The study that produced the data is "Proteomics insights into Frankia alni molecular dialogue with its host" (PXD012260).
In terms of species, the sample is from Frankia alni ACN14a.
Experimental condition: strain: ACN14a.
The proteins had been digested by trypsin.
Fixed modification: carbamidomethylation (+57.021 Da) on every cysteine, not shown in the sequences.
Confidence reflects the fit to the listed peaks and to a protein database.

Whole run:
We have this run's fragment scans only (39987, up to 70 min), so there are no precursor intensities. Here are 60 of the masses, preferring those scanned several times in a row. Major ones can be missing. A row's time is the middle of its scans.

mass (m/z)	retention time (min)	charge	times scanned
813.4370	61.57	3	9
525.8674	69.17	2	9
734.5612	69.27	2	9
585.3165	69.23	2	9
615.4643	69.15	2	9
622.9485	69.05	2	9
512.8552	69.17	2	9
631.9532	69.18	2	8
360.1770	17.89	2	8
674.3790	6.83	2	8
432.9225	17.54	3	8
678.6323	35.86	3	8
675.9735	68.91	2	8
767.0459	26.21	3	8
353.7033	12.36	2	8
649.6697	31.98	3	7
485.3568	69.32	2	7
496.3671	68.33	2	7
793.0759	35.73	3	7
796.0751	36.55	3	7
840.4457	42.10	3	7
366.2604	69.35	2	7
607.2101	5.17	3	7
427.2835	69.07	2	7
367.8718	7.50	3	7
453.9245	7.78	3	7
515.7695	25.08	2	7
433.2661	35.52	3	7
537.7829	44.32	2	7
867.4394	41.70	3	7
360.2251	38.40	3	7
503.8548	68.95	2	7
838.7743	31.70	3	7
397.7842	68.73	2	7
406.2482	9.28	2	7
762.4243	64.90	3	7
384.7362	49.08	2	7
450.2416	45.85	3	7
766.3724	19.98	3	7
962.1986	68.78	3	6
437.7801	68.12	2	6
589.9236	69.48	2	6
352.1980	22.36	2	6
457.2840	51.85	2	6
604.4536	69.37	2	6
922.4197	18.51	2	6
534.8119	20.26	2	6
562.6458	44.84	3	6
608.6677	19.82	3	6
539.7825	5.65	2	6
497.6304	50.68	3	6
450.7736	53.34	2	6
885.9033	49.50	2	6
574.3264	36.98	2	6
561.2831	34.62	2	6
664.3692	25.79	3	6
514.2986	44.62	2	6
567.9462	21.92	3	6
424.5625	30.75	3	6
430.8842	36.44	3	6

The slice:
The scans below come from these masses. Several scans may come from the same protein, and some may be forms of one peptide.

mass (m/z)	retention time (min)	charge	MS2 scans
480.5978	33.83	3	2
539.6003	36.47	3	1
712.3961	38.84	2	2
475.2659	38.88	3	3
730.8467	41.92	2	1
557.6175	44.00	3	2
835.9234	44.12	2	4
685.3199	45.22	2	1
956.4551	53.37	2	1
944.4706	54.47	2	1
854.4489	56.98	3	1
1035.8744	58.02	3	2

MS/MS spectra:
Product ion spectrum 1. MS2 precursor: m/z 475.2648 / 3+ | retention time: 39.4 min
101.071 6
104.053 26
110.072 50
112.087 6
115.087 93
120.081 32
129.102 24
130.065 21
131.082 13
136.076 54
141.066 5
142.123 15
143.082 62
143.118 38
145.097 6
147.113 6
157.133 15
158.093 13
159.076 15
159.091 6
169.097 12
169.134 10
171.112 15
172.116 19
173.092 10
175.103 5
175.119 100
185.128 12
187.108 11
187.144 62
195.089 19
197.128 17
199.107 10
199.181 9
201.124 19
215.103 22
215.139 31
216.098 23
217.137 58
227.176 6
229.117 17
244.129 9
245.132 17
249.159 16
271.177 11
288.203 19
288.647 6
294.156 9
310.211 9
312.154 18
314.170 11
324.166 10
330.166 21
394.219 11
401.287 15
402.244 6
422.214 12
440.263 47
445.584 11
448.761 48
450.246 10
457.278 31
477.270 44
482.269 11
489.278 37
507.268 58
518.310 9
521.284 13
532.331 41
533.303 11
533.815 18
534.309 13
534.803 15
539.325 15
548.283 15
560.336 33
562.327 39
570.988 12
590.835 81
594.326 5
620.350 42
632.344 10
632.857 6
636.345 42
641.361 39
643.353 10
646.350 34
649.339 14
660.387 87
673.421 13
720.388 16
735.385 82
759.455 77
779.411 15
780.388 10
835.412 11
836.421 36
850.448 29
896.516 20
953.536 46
Rank 1: AATGGLGHVQMILR
Chance of being right: 99%
From: Nitroreductase domain-containing protein (FRAAL1586, Q0RQD4)
Peak annotations: y1 (175.119) | a2 (115.087) | y5 (660.387) | y11++ (590.835) | y6 (759.455) | b2 (143.082) | H immonium (110.072) | y7++ (448.761) | y8 (953.536) | y8++ (477.270) | y4 (532.331) | y12++ (641.361) | y10++ (562.327) | M immonium (104.053) | int(TGG) (216.098) | y7 (896.516) | y2 (288.203) | y9++ (533.815) | y3 (401.287) | y1-NH3 (158.093) | int(GHVQ) (422.214) | y2-NH3 (271.177) | b8-H2O++ (324.166) | b3 (244.129) | int(GHV) (294.156) | Q immonium (101.071) | R-NH3 immonium (112.087)

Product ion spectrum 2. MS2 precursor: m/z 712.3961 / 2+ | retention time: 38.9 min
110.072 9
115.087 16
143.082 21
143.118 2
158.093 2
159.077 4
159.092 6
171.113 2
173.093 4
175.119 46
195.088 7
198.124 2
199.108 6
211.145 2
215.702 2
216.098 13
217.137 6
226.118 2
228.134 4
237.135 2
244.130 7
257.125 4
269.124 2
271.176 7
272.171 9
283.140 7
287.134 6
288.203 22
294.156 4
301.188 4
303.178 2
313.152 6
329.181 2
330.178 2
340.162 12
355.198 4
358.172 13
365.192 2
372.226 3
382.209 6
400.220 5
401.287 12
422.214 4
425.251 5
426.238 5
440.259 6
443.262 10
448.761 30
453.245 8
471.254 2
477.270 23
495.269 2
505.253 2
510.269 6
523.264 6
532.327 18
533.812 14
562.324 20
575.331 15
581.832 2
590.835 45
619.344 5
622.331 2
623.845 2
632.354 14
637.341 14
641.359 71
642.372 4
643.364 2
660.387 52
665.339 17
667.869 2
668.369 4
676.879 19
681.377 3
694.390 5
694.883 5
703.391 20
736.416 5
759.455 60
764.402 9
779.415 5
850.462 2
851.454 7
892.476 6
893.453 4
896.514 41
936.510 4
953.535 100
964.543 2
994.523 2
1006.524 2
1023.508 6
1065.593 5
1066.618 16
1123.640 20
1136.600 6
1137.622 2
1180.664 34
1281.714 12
The same neutral mass as scan 1, in a different charge state and at about the same time. Recurring here: scan 1's y7, y7++, y8, y8++, y9++, y10++, y11++ and y12++.
Rank 1: AATGGLGHVQMILR
Chance of being right: 99%
From: Nitroreductase domain-containing protein (FRAAL1586, Q0RQD4)
Peak annotations: y8 (953.535) | y12++ (641.359) | y6 (759.455) | y5 (660.387) | y1 (175.119) | y11++ (590.835) | y7 (896.514) | y11 (1180.664) | y7++ (448.761) | y8++ (477.270) | y2 (288.203) | b2 (143.082) | prec-H2O++ (703.391) | y10++ (562.324) | y10 (1123.640) | y13++ (676.879) | y4 (532.327) | b8 (665.339) | a2 (115.087) | y9 (1066.618) | y9++ (533.812) | y12-H2O++ (632.354) | a8 (637.341) | int(TGG) (216.098) | b5 (358.172) | y3 (401.287) | y12 (1281.714) | b5-H2O (340.162) | a6 (443.262) | b9 (764.402) | H immonium (110.072) | b6-H2O (453.245) | int(GH) (195.088) | b4-H2O (283.140) | y2-NH3 (271.176) | b3 (244.130) | b7-H2O (510.269) | b11 (1023.508) | int(ATGG) (287.134) | a9 (736.416) | int(GHVQ) (422.214) | int(GHV) (294.156) | int(VQ) (228.134) | int(AT) (173.093) | y8-NH3 (936.510) | y13-NH3++ (668.369) | int(TG) (159.077) | y1-NH3 (158.093) | b3-H2O (226.118) | int(HVQ) (365.192) | b6 (471.254) | y13-H2O++ (667.869) | a5 (330.178) | int(TGGL) (329.181) | int(GL-CO) (143.118) | int(GL) (171.113) | int(HV) (237.135) | y5-NH3 (643.364)

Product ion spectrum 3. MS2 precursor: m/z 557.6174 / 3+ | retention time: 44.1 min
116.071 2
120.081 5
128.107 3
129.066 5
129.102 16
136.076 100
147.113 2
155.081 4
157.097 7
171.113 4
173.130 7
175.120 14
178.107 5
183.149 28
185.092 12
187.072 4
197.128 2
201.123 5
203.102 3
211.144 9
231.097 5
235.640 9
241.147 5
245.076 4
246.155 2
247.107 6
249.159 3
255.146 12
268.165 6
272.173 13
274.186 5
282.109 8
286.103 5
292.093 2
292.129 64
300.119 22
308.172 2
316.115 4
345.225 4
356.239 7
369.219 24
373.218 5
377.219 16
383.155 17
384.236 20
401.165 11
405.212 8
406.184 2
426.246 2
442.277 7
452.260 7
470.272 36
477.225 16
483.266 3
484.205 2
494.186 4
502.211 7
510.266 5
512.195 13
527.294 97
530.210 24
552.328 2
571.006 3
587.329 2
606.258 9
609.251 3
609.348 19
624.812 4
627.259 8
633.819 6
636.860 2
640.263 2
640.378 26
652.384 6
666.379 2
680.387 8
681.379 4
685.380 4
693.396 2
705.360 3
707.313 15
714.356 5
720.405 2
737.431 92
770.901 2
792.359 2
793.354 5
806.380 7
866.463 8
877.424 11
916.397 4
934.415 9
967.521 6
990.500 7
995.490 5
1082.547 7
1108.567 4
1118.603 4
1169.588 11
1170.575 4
Rank 1: AGYLPSDTEPLGPTPR
Chance of being right: 99%
From: Nitroreductase domain-containing protein (FRAAL1586, Q0RQD4)
Peak annotations: Y immonium (136.076) | y5 (527.294) | y7 (737.431) | b3 (292.129) | y4 (470.272) | int(LP-CO) (183.149) | y6 (640.378) | y7++ (369.219) | int(PSDTE) (530.210) | int(PSD) (300.119) | a4 (377.219) | y1 (175.120) | y2 (272.173) | int(PS) (185.092) | y2-NH3 (255.146) | int(PSDT) (401.165) | y11 (1169.588) | b9 (934.415) | int(LP) (211.144) | y4++ (235.640) | int(PSDTEP) (627.259) | int(PSD-H2O) (282.109) | b4 (405.212) | y10 (1082.547) | int(PS-CO) (157.097) | y4-H2O (452.260) | y9 (967.521) | int(PLG) (268.165) | y12++ (633.819) | y3 (373.218) | y5-NH3 (510.266) | int(TE) (231.097) | b2 (129.066) | y3-H2O++ (178.107) | int(GP) (155.081) | b9-H2O (916.397) | int(LG) (171.113) | y12-H2O++ (624.812) | int(TE-CO) (203.102) | y7-NH3 (720.405)

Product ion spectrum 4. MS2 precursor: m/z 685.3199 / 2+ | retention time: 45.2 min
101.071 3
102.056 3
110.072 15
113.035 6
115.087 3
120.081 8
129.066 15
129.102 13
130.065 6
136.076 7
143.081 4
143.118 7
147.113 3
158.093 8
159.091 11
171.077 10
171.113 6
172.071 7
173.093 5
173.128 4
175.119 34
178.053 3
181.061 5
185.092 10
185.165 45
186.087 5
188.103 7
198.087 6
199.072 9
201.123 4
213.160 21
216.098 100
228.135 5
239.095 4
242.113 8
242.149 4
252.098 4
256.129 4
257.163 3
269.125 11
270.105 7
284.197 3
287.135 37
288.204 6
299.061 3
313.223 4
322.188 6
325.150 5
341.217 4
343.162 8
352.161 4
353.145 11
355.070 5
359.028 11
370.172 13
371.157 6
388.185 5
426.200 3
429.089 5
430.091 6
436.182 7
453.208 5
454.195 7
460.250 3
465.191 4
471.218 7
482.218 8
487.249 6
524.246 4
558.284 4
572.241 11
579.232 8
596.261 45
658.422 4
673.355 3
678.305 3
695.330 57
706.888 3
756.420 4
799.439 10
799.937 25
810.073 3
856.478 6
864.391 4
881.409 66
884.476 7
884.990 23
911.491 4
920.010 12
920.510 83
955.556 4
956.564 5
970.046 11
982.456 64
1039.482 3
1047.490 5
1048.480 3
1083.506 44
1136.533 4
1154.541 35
Rank 1: TNATTWVNCFR
Chance of being right: 99%
From: GH26 domain-containing protein (FRAAL0656, Q0RSX4)
Peak annotations: b2 (216.098) | y6 (881.409) | y7 (982.456) | y5 (695.330) | y4 (596.261) | y8 (1083.506) | b3 (287.135) | y9 (1154.541) | y1 (175.119) | b4-H2O (370.172) | W immonium (159.091) | b3-H2O (269.125) | b2-NH3 (199.072) | y3 (482.218) | y1-NH3 (158.093) | y4-NH3 (579.232) | F immonium (120.081) | b3-NH3 (270.105) | a2 (188.103) | b5-H2O (471.218) | y2 (322.188) | b4-NH3 (371.157) | b2-H2O (198.087) | int(AT) (173.093) | b4 (388.185) | int(NA) (186.087) | y3-NH3 (465.191) | y9-H2O (1136.533) | y5-NH3 (678.305)
Likely co-fragmented peptide: IVAGISVGRGGEPAEIATVVR, 3+, precursor 684.39. Ions: b2 (213.160) | b3 (284.197) | b4 (341.217) | y6 (658.422) | y9 (955.556)

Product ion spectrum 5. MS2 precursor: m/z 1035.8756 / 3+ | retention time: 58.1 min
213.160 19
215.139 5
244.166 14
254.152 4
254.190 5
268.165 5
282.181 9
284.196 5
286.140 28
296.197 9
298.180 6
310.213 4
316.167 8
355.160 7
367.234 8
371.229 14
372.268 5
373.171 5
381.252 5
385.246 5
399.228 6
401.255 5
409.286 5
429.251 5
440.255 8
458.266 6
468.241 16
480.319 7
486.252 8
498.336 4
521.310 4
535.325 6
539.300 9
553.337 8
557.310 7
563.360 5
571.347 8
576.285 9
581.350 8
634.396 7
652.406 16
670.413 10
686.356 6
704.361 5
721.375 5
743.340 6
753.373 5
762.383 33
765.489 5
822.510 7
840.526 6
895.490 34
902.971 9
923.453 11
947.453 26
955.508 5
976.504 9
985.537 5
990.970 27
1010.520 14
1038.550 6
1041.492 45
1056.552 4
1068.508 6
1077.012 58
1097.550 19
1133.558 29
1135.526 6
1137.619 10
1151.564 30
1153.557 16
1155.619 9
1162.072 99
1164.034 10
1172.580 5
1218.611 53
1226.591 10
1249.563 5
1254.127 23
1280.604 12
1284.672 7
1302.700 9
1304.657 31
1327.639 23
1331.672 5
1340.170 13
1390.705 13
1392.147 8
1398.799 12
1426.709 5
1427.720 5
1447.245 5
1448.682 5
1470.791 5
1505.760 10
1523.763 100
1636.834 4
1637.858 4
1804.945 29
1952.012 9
Rank 1: VLLTATALGLATSPMSQAIDVEGMREQFR
Chance of being right: 99%
From: Nitroreductase domain-containing protein (FRAAL1586, Q0RQD4)
Peak annotations: y21++ (1162.072) | y19++ (1077.012) | y22++ (1218.611) | y18++ (1041.492) | y24++ (1304.657) | y9 (1151.564) | y20++ (1133.558) | y17++ (990.970) | y16++ (947.453) | y23++ (1254.127) | b2 (213.160) | b7-H2O (652.406) | y21-NH3++ (1153.557) | y26++ (1390.705) | y25++ (1340.170) | y7 (923.453) | b7 (670.413) | y9++ (576.285) | b5-H2O (480.319) | b9-H2O (822.510) | y19-NH3++ (1068.508) | b9 (840.526) | b8-H2O (765.489) | int(LT) (215.139) | y27++ (1447.245) | b4-H2O (409.286) | y10-NH3 (1249.563) | int(LGL) (284.196) | y25-NH3++ (1331.672) | b5 (498.336)
Likely co-fragmented peptide: LGDISIGGIETVFPAIPVTESDGTTTYKPK, 3+, precursor 1036.21. Ions: y2 (244.166) | b3 (286.140) | b4 (399.228) | y4 (535.325) | y8 (895.490) | b10 (955.508) | y9 (1010.520) | y10 (1097.550) | y11 (1226.591) | b13 (1302.700) | y12 (1327.639) | y13 (1426.709) | b15 (1470.791) | y14 (1523.763) | y17 (1804.945) | y18 (1952.012)

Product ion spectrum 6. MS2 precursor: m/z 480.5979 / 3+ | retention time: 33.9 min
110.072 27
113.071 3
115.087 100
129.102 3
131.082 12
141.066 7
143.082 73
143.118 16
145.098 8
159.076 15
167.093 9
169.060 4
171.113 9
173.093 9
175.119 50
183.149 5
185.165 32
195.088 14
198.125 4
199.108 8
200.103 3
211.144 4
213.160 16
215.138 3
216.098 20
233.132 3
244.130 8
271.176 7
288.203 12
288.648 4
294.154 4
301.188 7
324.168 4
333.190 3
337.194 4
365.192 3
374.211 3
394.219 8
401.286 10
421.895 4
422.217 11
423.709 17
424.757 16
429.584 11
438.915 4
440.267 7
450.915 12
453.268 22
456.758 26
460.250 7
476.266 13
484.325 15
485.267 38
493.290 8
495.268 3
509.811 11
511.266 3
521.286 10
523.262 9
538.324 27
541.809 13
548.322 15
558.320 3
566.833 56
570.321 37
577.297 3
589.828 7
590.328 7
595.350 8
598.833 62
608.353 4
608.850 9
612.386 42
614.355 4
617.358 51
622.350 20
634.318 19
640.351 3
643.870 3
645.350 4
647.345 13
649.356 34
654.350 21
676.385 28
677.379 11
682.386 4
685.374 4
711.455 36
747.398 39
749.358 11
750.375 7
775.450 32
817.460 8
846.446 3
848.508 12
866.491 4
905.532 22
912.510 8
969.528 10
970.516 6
Compared with scan 2, the neutral mass is about 15.99 Da heavier. The peaks in common include that scan's b2, b3, y1, y2 and y3. Shifted by that mass, divided by the ion's charge: scan 2's y4 to 548.322, y5 to 676.385, y6 to 775.450, y7 to 912.510, y7++ to 456.758.
Rank 1: AATGGLGHVQM[Oxidation]ILR
Chance of being right: 99%
From: Nitroreductase domain-containing protein (FRAAL1586, Q0RQD4)
Peak annotations: a2 (115.087) | b2 (143.082) | y11++ (598.833) | y11-CH4SO++ (566.833) | y12-CH4SO++ (617.358) | y1 (175.119) | y5-CH4SO (612.386) | y8++ (485.267) | y10++ (570.321) | y6-CH4SO (711.455) | y12++ (649.356) | y6 (775.450) | y5 (676.385) | y10-CH4SO++ (538.324) | H immonium (110.072) | y7++ (456.758) | y8-CH4SO (905.532) | y8-CH4SO++ (453.268) | int(TGG) (216.098) | y7-CH4SO++ (424.757) | int(GL-CO) (143.118) | int(TG) (159.076) | y4-CH4SO (484.325) | y4 (548.322) | int(GH) (195.088) | y9++ (541.809) | int(TG-CO) (131.082) | y2 (288.203) | y7-CH4SO (848.508) | int(GHVQ) (422.217) | y9-CH4SO++ (509.811) | y8 (969.528) | y3 (401.286) | int(GH-CO) (167.093) | int(GL) (171.113) | int(AT) (173.093) | b3 (244.130) | y7 (912.510) | int(AT-CO) (145.098) | y2-NH3 (271.176) | int(TG-H2O) (141.066) | b8-H2O++ (324.168) | int(GHV) (294.154) | int(HVQ) (365.192) | y12-H2O++ (640.351) | int(M[Oxidation]IL) (374.211)

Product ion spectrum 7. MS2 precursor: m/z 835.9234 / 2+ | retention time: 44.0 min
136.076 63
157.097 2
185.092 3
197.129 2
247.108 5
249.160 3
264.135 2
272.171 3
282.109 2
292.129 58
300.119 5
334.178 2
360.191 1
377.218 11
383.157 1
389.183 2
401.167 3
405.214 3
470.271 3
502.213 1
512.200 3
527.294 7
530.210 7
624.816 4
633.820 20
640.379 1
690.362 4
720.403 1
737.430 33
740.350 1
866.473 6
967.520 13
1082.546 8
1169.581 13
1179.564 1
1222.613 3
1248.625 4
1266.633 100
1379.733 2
The same neutral mass as scan 3, in a different charge state and at about the same time. Shared peaks include that scan's y4, y5, y6, y7, y9, y10, y11 and y12++.
Rank 1: AGYLPSDTEPLGPTPR
Chance of being right: 99%
From: Nitroreductase domain-containing protein (FRAAL1586, Q0RQD4)
Peak annotations: y12 (1266.633) | Y immonium (136.076) | b3 (292.129) | y7 (737.430) | y12++ (633.820) | y9 (967.520) | y11 (1169.581) | a4 (377.218) | y10 (1082.546) | int(PSDTE) (530.210) | y5 (527.294) | y8 (866.473) | int(PSD) (300.119) | y12-H2O (1248.625) | y13++ (690.362) | y12-H2O++ (624.816) | y2 (272.171) | b4 (405.214) | y4 (470.271) | int(PS) (185.092) | int(PSDT) (401.167) | a3 (264.135) | int(PS-CO) (157.097) | int(PSD-H2O) (282.109) | int(GYL) (334.178) | y7-NH3 (720.403) | y6 (640.379)

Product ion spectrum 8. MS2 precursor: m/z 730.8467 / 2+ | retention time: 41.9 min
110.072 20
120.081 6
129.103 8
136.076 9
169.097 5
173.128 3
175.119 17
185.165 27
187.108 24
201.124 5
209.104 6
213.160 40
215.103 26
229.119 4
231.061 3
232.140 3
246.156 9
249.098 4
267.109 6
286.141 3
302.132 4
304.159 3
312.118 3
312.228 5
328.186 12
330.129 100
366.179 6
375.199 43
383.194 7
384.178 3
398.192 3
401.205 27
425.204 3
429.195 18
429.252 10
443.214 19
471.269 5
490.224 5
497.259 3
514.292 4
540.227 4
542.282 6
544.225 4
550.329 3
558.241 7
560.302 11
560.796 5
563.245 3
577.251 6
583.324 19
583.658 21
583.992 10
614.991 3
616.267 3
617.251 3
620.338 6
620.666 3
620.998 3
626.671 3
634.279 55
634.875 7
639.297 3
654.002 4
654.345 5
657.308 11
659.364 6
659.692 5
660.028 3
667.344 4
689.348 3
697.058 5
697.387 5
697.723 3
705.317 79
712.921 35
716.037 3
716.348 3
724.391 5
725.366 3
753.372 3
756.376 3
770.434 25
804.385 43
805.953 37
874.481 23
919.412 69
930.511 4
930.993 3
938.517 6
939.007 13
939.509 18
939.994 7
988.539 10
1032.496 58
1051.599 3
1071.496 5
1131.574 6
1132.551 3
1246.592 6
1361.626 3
Rank 1: VDDVLDVAGSDERA
Chance of being right: 99%
From: Nitroreductase domain-containing protein (FRAAL1586, Q0RQD4)
Peak annotations: b3 (330.129) | y7 (705.317) | y9 (919.412) | y10 (1032.496) | y6 (634.279) | y3 (375.199) | y8 (804.385) | int(VL) (213.160) | int(VL-CO) (185.165) | a4 (401.205) | b2 (215.103) | a2 (187.108) | int(DDVL) (443.214) | b4 (429.195) | int(DVL) (328.186) | b6 (657.308) | y2 (246.156) | y11 (1131.574) | b5 (542.282) | y12 (1246.592) | int(LD-CO) (201.124) | y4 (490.224) | a3 (302.132) | int(LD) (229.119) | int(DD) (231.061) | y6-H2O (616.267) | b6-H2O (639.297) | y13 (1361.626) | y6-NH3 (617.251) | b3-H2O (312.118) | int(DVA) (286.141) | b7 (756.376)

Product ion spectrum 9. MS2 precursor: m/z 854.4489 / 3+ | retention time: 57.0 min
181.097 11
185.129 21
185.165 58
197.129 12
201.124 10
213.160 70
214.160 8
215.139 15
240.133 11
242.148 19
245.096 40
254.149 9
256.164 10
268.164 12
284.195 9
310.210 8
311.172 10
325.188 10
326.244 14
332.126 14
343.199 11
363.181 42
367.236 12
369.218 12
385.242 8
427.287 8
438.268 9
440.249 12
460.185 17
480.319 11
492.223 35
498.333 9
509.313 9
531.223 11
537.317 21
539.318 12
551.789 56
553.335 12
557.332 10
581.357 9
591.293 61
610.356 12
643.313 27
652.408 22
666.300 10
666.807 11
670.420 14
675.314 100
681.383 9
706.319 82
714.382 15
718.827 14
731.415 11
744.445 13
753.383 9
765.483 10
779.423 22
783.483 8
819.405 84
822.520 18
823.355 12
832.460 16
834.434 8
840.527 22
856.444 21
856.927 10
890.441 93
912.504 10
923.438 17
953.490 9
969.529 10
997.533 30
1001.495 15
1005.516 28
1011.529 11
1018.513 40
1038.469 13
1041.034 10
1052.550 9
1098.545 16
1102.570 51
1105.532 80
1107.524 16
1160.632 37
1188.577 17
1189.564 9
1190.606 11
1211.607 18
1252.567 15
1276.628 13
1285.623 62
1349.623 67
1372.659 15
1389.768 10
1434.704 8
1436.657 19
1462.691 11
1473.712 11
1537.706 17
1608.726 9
Against scan 5, this peptide measures about 544.28 Da lighter. Recurring here: scan 5's b2, b5, b7 and b9. Shifted by that mass, divided by the ion's charge: that scan's y16++ to 675.314 (y12++ here), y17++ to 718.827 (y13++ here).
Rank 1: VLLTATALGLATSPM[Oxidation]SQAIDVEGMR
Chance of being right: 99%
From: Nitroreductase domain-containing protein (FRAAL1586, Q0RQD4)
Peak annotations: y12++ (675.314) | y8 (890.441) | y7 (819.405) | y6 (706.319) | y10 (1105.532) | b2 (213.160) | y12 (1349.623) | y12-CH4SO (1285.623) | y5 (591.293) | a2 (185.165) | y3 (363.181) | int(PM[Oxidation]) (245.096) | y9 (1018.513) | y4 (492.223) | y12-CH4SO++ (643.313) | b9 (840.527) | b7-H2O (652.408) | int(AL) (185.129) | y13 (1436.657) | int(ALG) (242.148) | b9-H2O (822.520) | int(PM[Oxidation]SQ) (460.185) | y14 (1537.706) | y11-CH4SO (1188.577) | y11 (1252.567) | int(LT) (215.139) | y13-CH4SO (1372.659) | b7 (670.420) | b3 (326.244) | int(SPM[Oxidation]) (332.126) | y13++ (718.827) | int(LT-H2O) (197.129) | b5-H2O (480.319) | int(PM[Oxidation]SQA) (531.223) | int(TALG) (343.199) | y12-NH3++ (666.807) | y12-H2O++ (666.300) | b8-H2O (765.483) | b5 (498.333) | int(LGL) (284.195) | y15 (1608.726) | b4 (427.287)

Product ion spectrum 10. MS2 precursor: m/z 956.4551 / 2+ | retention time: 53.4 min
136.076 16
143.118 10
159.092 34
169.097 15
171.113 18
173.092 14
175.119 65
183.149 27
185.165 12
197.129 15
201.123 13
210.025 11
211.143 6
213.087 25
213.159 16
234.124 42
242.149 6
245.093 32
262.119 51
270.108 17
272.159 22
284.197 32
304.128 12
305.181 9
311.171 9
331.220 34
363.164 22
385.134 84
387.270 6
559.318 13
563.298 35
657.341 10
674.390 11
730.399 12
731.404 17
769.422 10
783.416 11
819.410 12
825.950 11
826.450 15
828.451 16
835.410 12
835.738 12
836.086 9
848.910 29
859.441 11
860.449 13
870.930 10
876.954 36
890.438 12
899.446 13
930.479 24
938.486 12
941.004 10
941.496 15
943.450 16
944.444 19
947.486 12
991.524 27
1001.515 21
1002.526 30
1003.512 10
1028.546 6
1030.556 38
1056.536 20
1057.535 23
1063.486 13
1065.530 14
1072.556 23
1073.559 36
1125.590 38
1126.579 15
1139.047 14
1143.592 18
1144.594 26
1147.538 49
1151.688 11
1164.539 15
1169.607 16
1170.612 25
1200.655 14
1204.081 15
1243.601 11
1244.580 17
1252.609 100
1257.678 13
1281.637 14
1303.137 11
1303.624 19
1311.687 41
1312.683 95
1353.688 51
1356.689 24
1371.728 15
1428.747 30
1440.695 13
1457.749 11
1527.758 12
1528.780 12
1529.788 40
Rank 1: VDPDGDPAAAAAEGWAQIR as its M+2 isotope
Chance of being right: 90%
From: Cob(I)yrinic acid a,c-diamide adenosyltransferase (cobO, Q0RJE1)
Peak annotations: y13 13C (1312.683) | y1 (175.119) | y13 (1311.687) | y11-H2O (1125.590) | y10 13C (1073.559) | y11-H2O++ (563.298) | W immonium (159.092) | y9 13C (1002.526) | y11 13C (1144.594) | y8 (930.479) | y10 (1072.556) | y9 (1001.515) | y11 (1143.592) | y6 13C (731.404) | y7 13C (860.449) | y6 (730.399) | y7 (859.441)

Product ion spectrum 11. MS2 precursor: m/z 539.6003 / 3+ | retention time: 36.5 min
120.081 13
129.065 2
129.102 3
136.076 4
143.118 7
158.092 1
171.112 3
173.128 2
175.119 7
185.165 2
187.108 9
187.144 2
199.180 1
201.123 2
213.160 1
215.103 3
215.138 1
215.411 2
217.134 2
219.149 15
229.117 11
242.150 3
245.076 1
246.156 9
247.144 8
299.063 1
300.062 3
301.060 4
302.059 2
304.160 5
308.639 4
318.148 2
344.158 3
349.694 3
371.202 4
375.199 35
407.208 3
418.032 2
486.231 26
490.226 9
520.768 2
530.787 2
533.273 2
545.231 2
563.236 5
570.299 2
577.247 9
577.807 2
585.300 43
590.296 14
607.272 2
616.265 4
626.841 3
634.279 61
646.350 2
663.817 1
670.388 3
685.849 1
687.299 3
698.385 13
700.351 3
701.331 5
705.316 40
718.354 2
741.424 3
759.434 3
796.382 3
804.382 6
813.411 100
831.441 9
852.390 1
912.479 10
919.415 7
Relative to scan 8, the neutral mass is about 156.10 Da heavier. The peaks in common include that scan's y2, y3, y4, y6, y7, y8 and y9. Shifted by that mass: that scan's b2 to 371.202 (b3 here), b3 to 486.231 (b4 here), b4 to 585.300 (b5 here), b5 to 698.385 (b6 here), b6 to 813.411 (b7 here).
Rank 1: RVDDVLDVAGSDERA
Chance of being right: 99%
From: Nitroreductase domain-containing protein (FRAAL1586, Q0RQD4)
Peak annotations: b7 (813.411) | y6 (634.279) | b5 (585.300) | y7 (705.316) | y3 (375.199) | b4 (486.231) | b6 (698.385) | b2-NH3++ (120.081) | int(LD) (229.117) | b8 (912.479) | y4 (490.226) | int(VD-CO) (187.108) | y2 (246.156) | int(VA-CO) (143.118) | y9 (919.415) | y8 (804.382) | y6-H2O (616.265) | y6-H2O++ (308.639) | b3 (371.202) | y7-H2O (687.299) | b7++ (407.208) | b6++ (349.694) | b7-NH3 (796.382) | a6 (670.388) | int(VD) (215.103) | y7-H2O++ (344.158) | int(VA) (171.112) | int(LD-CO) (201.123) | int(AG) (129.065) | b10++ (520.768) | int(VL-CO) (185.165) | int(VL) (213.160) | int(DE) (245.076)

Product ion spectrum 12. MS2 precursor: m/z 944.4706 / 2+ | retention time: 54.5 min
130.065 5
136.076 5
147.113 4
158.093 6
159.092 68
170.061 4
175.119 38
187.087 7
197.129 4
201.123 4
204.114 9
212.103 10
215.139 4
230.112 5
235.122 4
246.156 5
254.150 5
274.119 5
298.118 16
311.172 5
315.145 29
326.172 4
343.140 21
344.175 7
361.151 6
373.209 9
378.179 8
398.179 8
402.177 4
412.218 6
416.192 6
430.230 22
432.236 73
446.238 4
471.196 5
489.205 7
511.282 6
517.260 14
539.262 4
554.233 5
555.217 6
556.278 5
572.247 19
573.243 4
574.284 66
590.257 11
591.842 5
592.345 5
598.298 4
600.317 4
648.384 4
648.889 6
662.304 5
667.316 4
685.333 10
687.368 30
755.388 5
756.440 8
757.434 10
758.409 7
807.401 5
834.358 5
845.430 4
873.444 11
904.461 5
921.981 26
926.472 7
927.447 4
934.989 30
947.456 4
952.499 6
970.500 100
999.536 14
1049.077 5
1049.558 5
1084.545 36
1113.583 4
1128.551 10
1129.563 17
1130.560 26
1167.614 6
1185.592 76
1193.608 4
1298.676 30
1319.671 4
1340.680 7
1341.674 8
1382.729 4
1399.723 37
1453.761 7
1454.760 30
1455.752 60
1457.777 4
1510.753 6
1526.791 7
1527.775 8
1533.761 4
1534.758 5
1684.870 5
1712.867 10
Rank 1: SSWQTITNPWLGSGPEK
Chance of being right: 90%
From: GH26 domain-containing protein (FRAAL0656, Q0RSX4)
Peak annotations: y9 (970.500) | y11 (1185.592) | W immonium (159.092) | y6 (574.284) | y13 (1399.723) | y10 (1084.545) | y12 (1298.676) | y7 (687.368) | int(WQ) (315.145) | y4 (430.230) | b3-H2O (343.140) | b5-H2O (572.247) | y5 (517.260) | b5 (590.257) | y8 (873.444) | int(NP) (212.103) | b6-H2O (685.333) | y3 (373.209) | y14 (1527.775) | b4 (489.205) | int(WQT) (416.192) | b3 (361.151) | y4-H2O (412.218) | y9-H2O (952.499) | y14-NH3 (1510.753) | b4-H2O (471.196) | y6-H2O (556.278) | y14-H2O++ (755.388) | int(QT) (230.112) | int(SW) (274.119) | int(SWQ) (402.177) | int(TI) (215.139) | int(TI-H2O) (197.129) | y1 (147.113) | int(PWLGSG) (598.298)

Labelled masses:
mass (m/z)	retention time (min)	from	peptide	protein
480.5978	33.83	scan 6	AATGGLGHVQM[Oxidation]ILR	Nitroreductase domain-containing protein (Q0RQD4)
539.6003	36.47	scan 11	RVDDVLDVAGSDERA	Nitroreductase domain-containing protein (Q0RQD4)
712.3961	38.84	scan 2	AATGGLGHVQMILR	Nitroreductase domain-containing protein (Q0RQD4)
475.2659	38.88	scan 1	AATGGLGHVQMILR	Nitroreductase domain-containing protein (Q0RQD4)
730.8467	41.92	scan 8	VDDVLDVAGSDERA	Nitroreductase domain-containing protein (Q0RQD4)
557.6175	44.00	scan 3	AGYLPSDTEPLGPTPR	Nitroreductase domain-containing protein (Q0RQD4)
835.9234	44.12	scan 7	AGYLPSDTEPLGPTPR	Nitroreductase domain-containing protein (Q0RQD4)
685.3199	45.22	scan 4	TNATTWVNCFR	GH26 domain-containing protein (Q0RSX4)
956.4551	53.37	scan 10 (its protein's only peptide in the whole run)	VDPDGDPAAAAAEGWAQIR as its M+2 isotope	cobO (rests on one peptide)
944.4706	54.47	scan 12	SSWQTITNPWLGSGPEK	GH26 domain-containing protein (Q0RSX4)
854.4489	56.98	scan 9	VLLTATALGLATSPM[Oxidation]SQAIDVEGMR	Nitroreductase domain-containing protein (Q0RQD4)
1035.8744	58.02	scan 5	VLLTATALGLATSPMSQAIDVEGMREQFR	Nitroreductase domain-containing protein (Q0RQD4)

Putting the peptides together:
- Scans 1, 2, 3, 5, 6, 7, 8, 9 and 11: 6 peptides of Nitroreductase domain-containing protein (FRAAL1586, Q0RQD4). These scans cover residues 250-308 and 310-324 of its 324 residues.
- Scans 4 and 12: 2 peptides of GH26 domain-containing protein (FRAAL0656, Q0RSX4). These scans cover residues 194-210 and 279-289 of its 447 residues.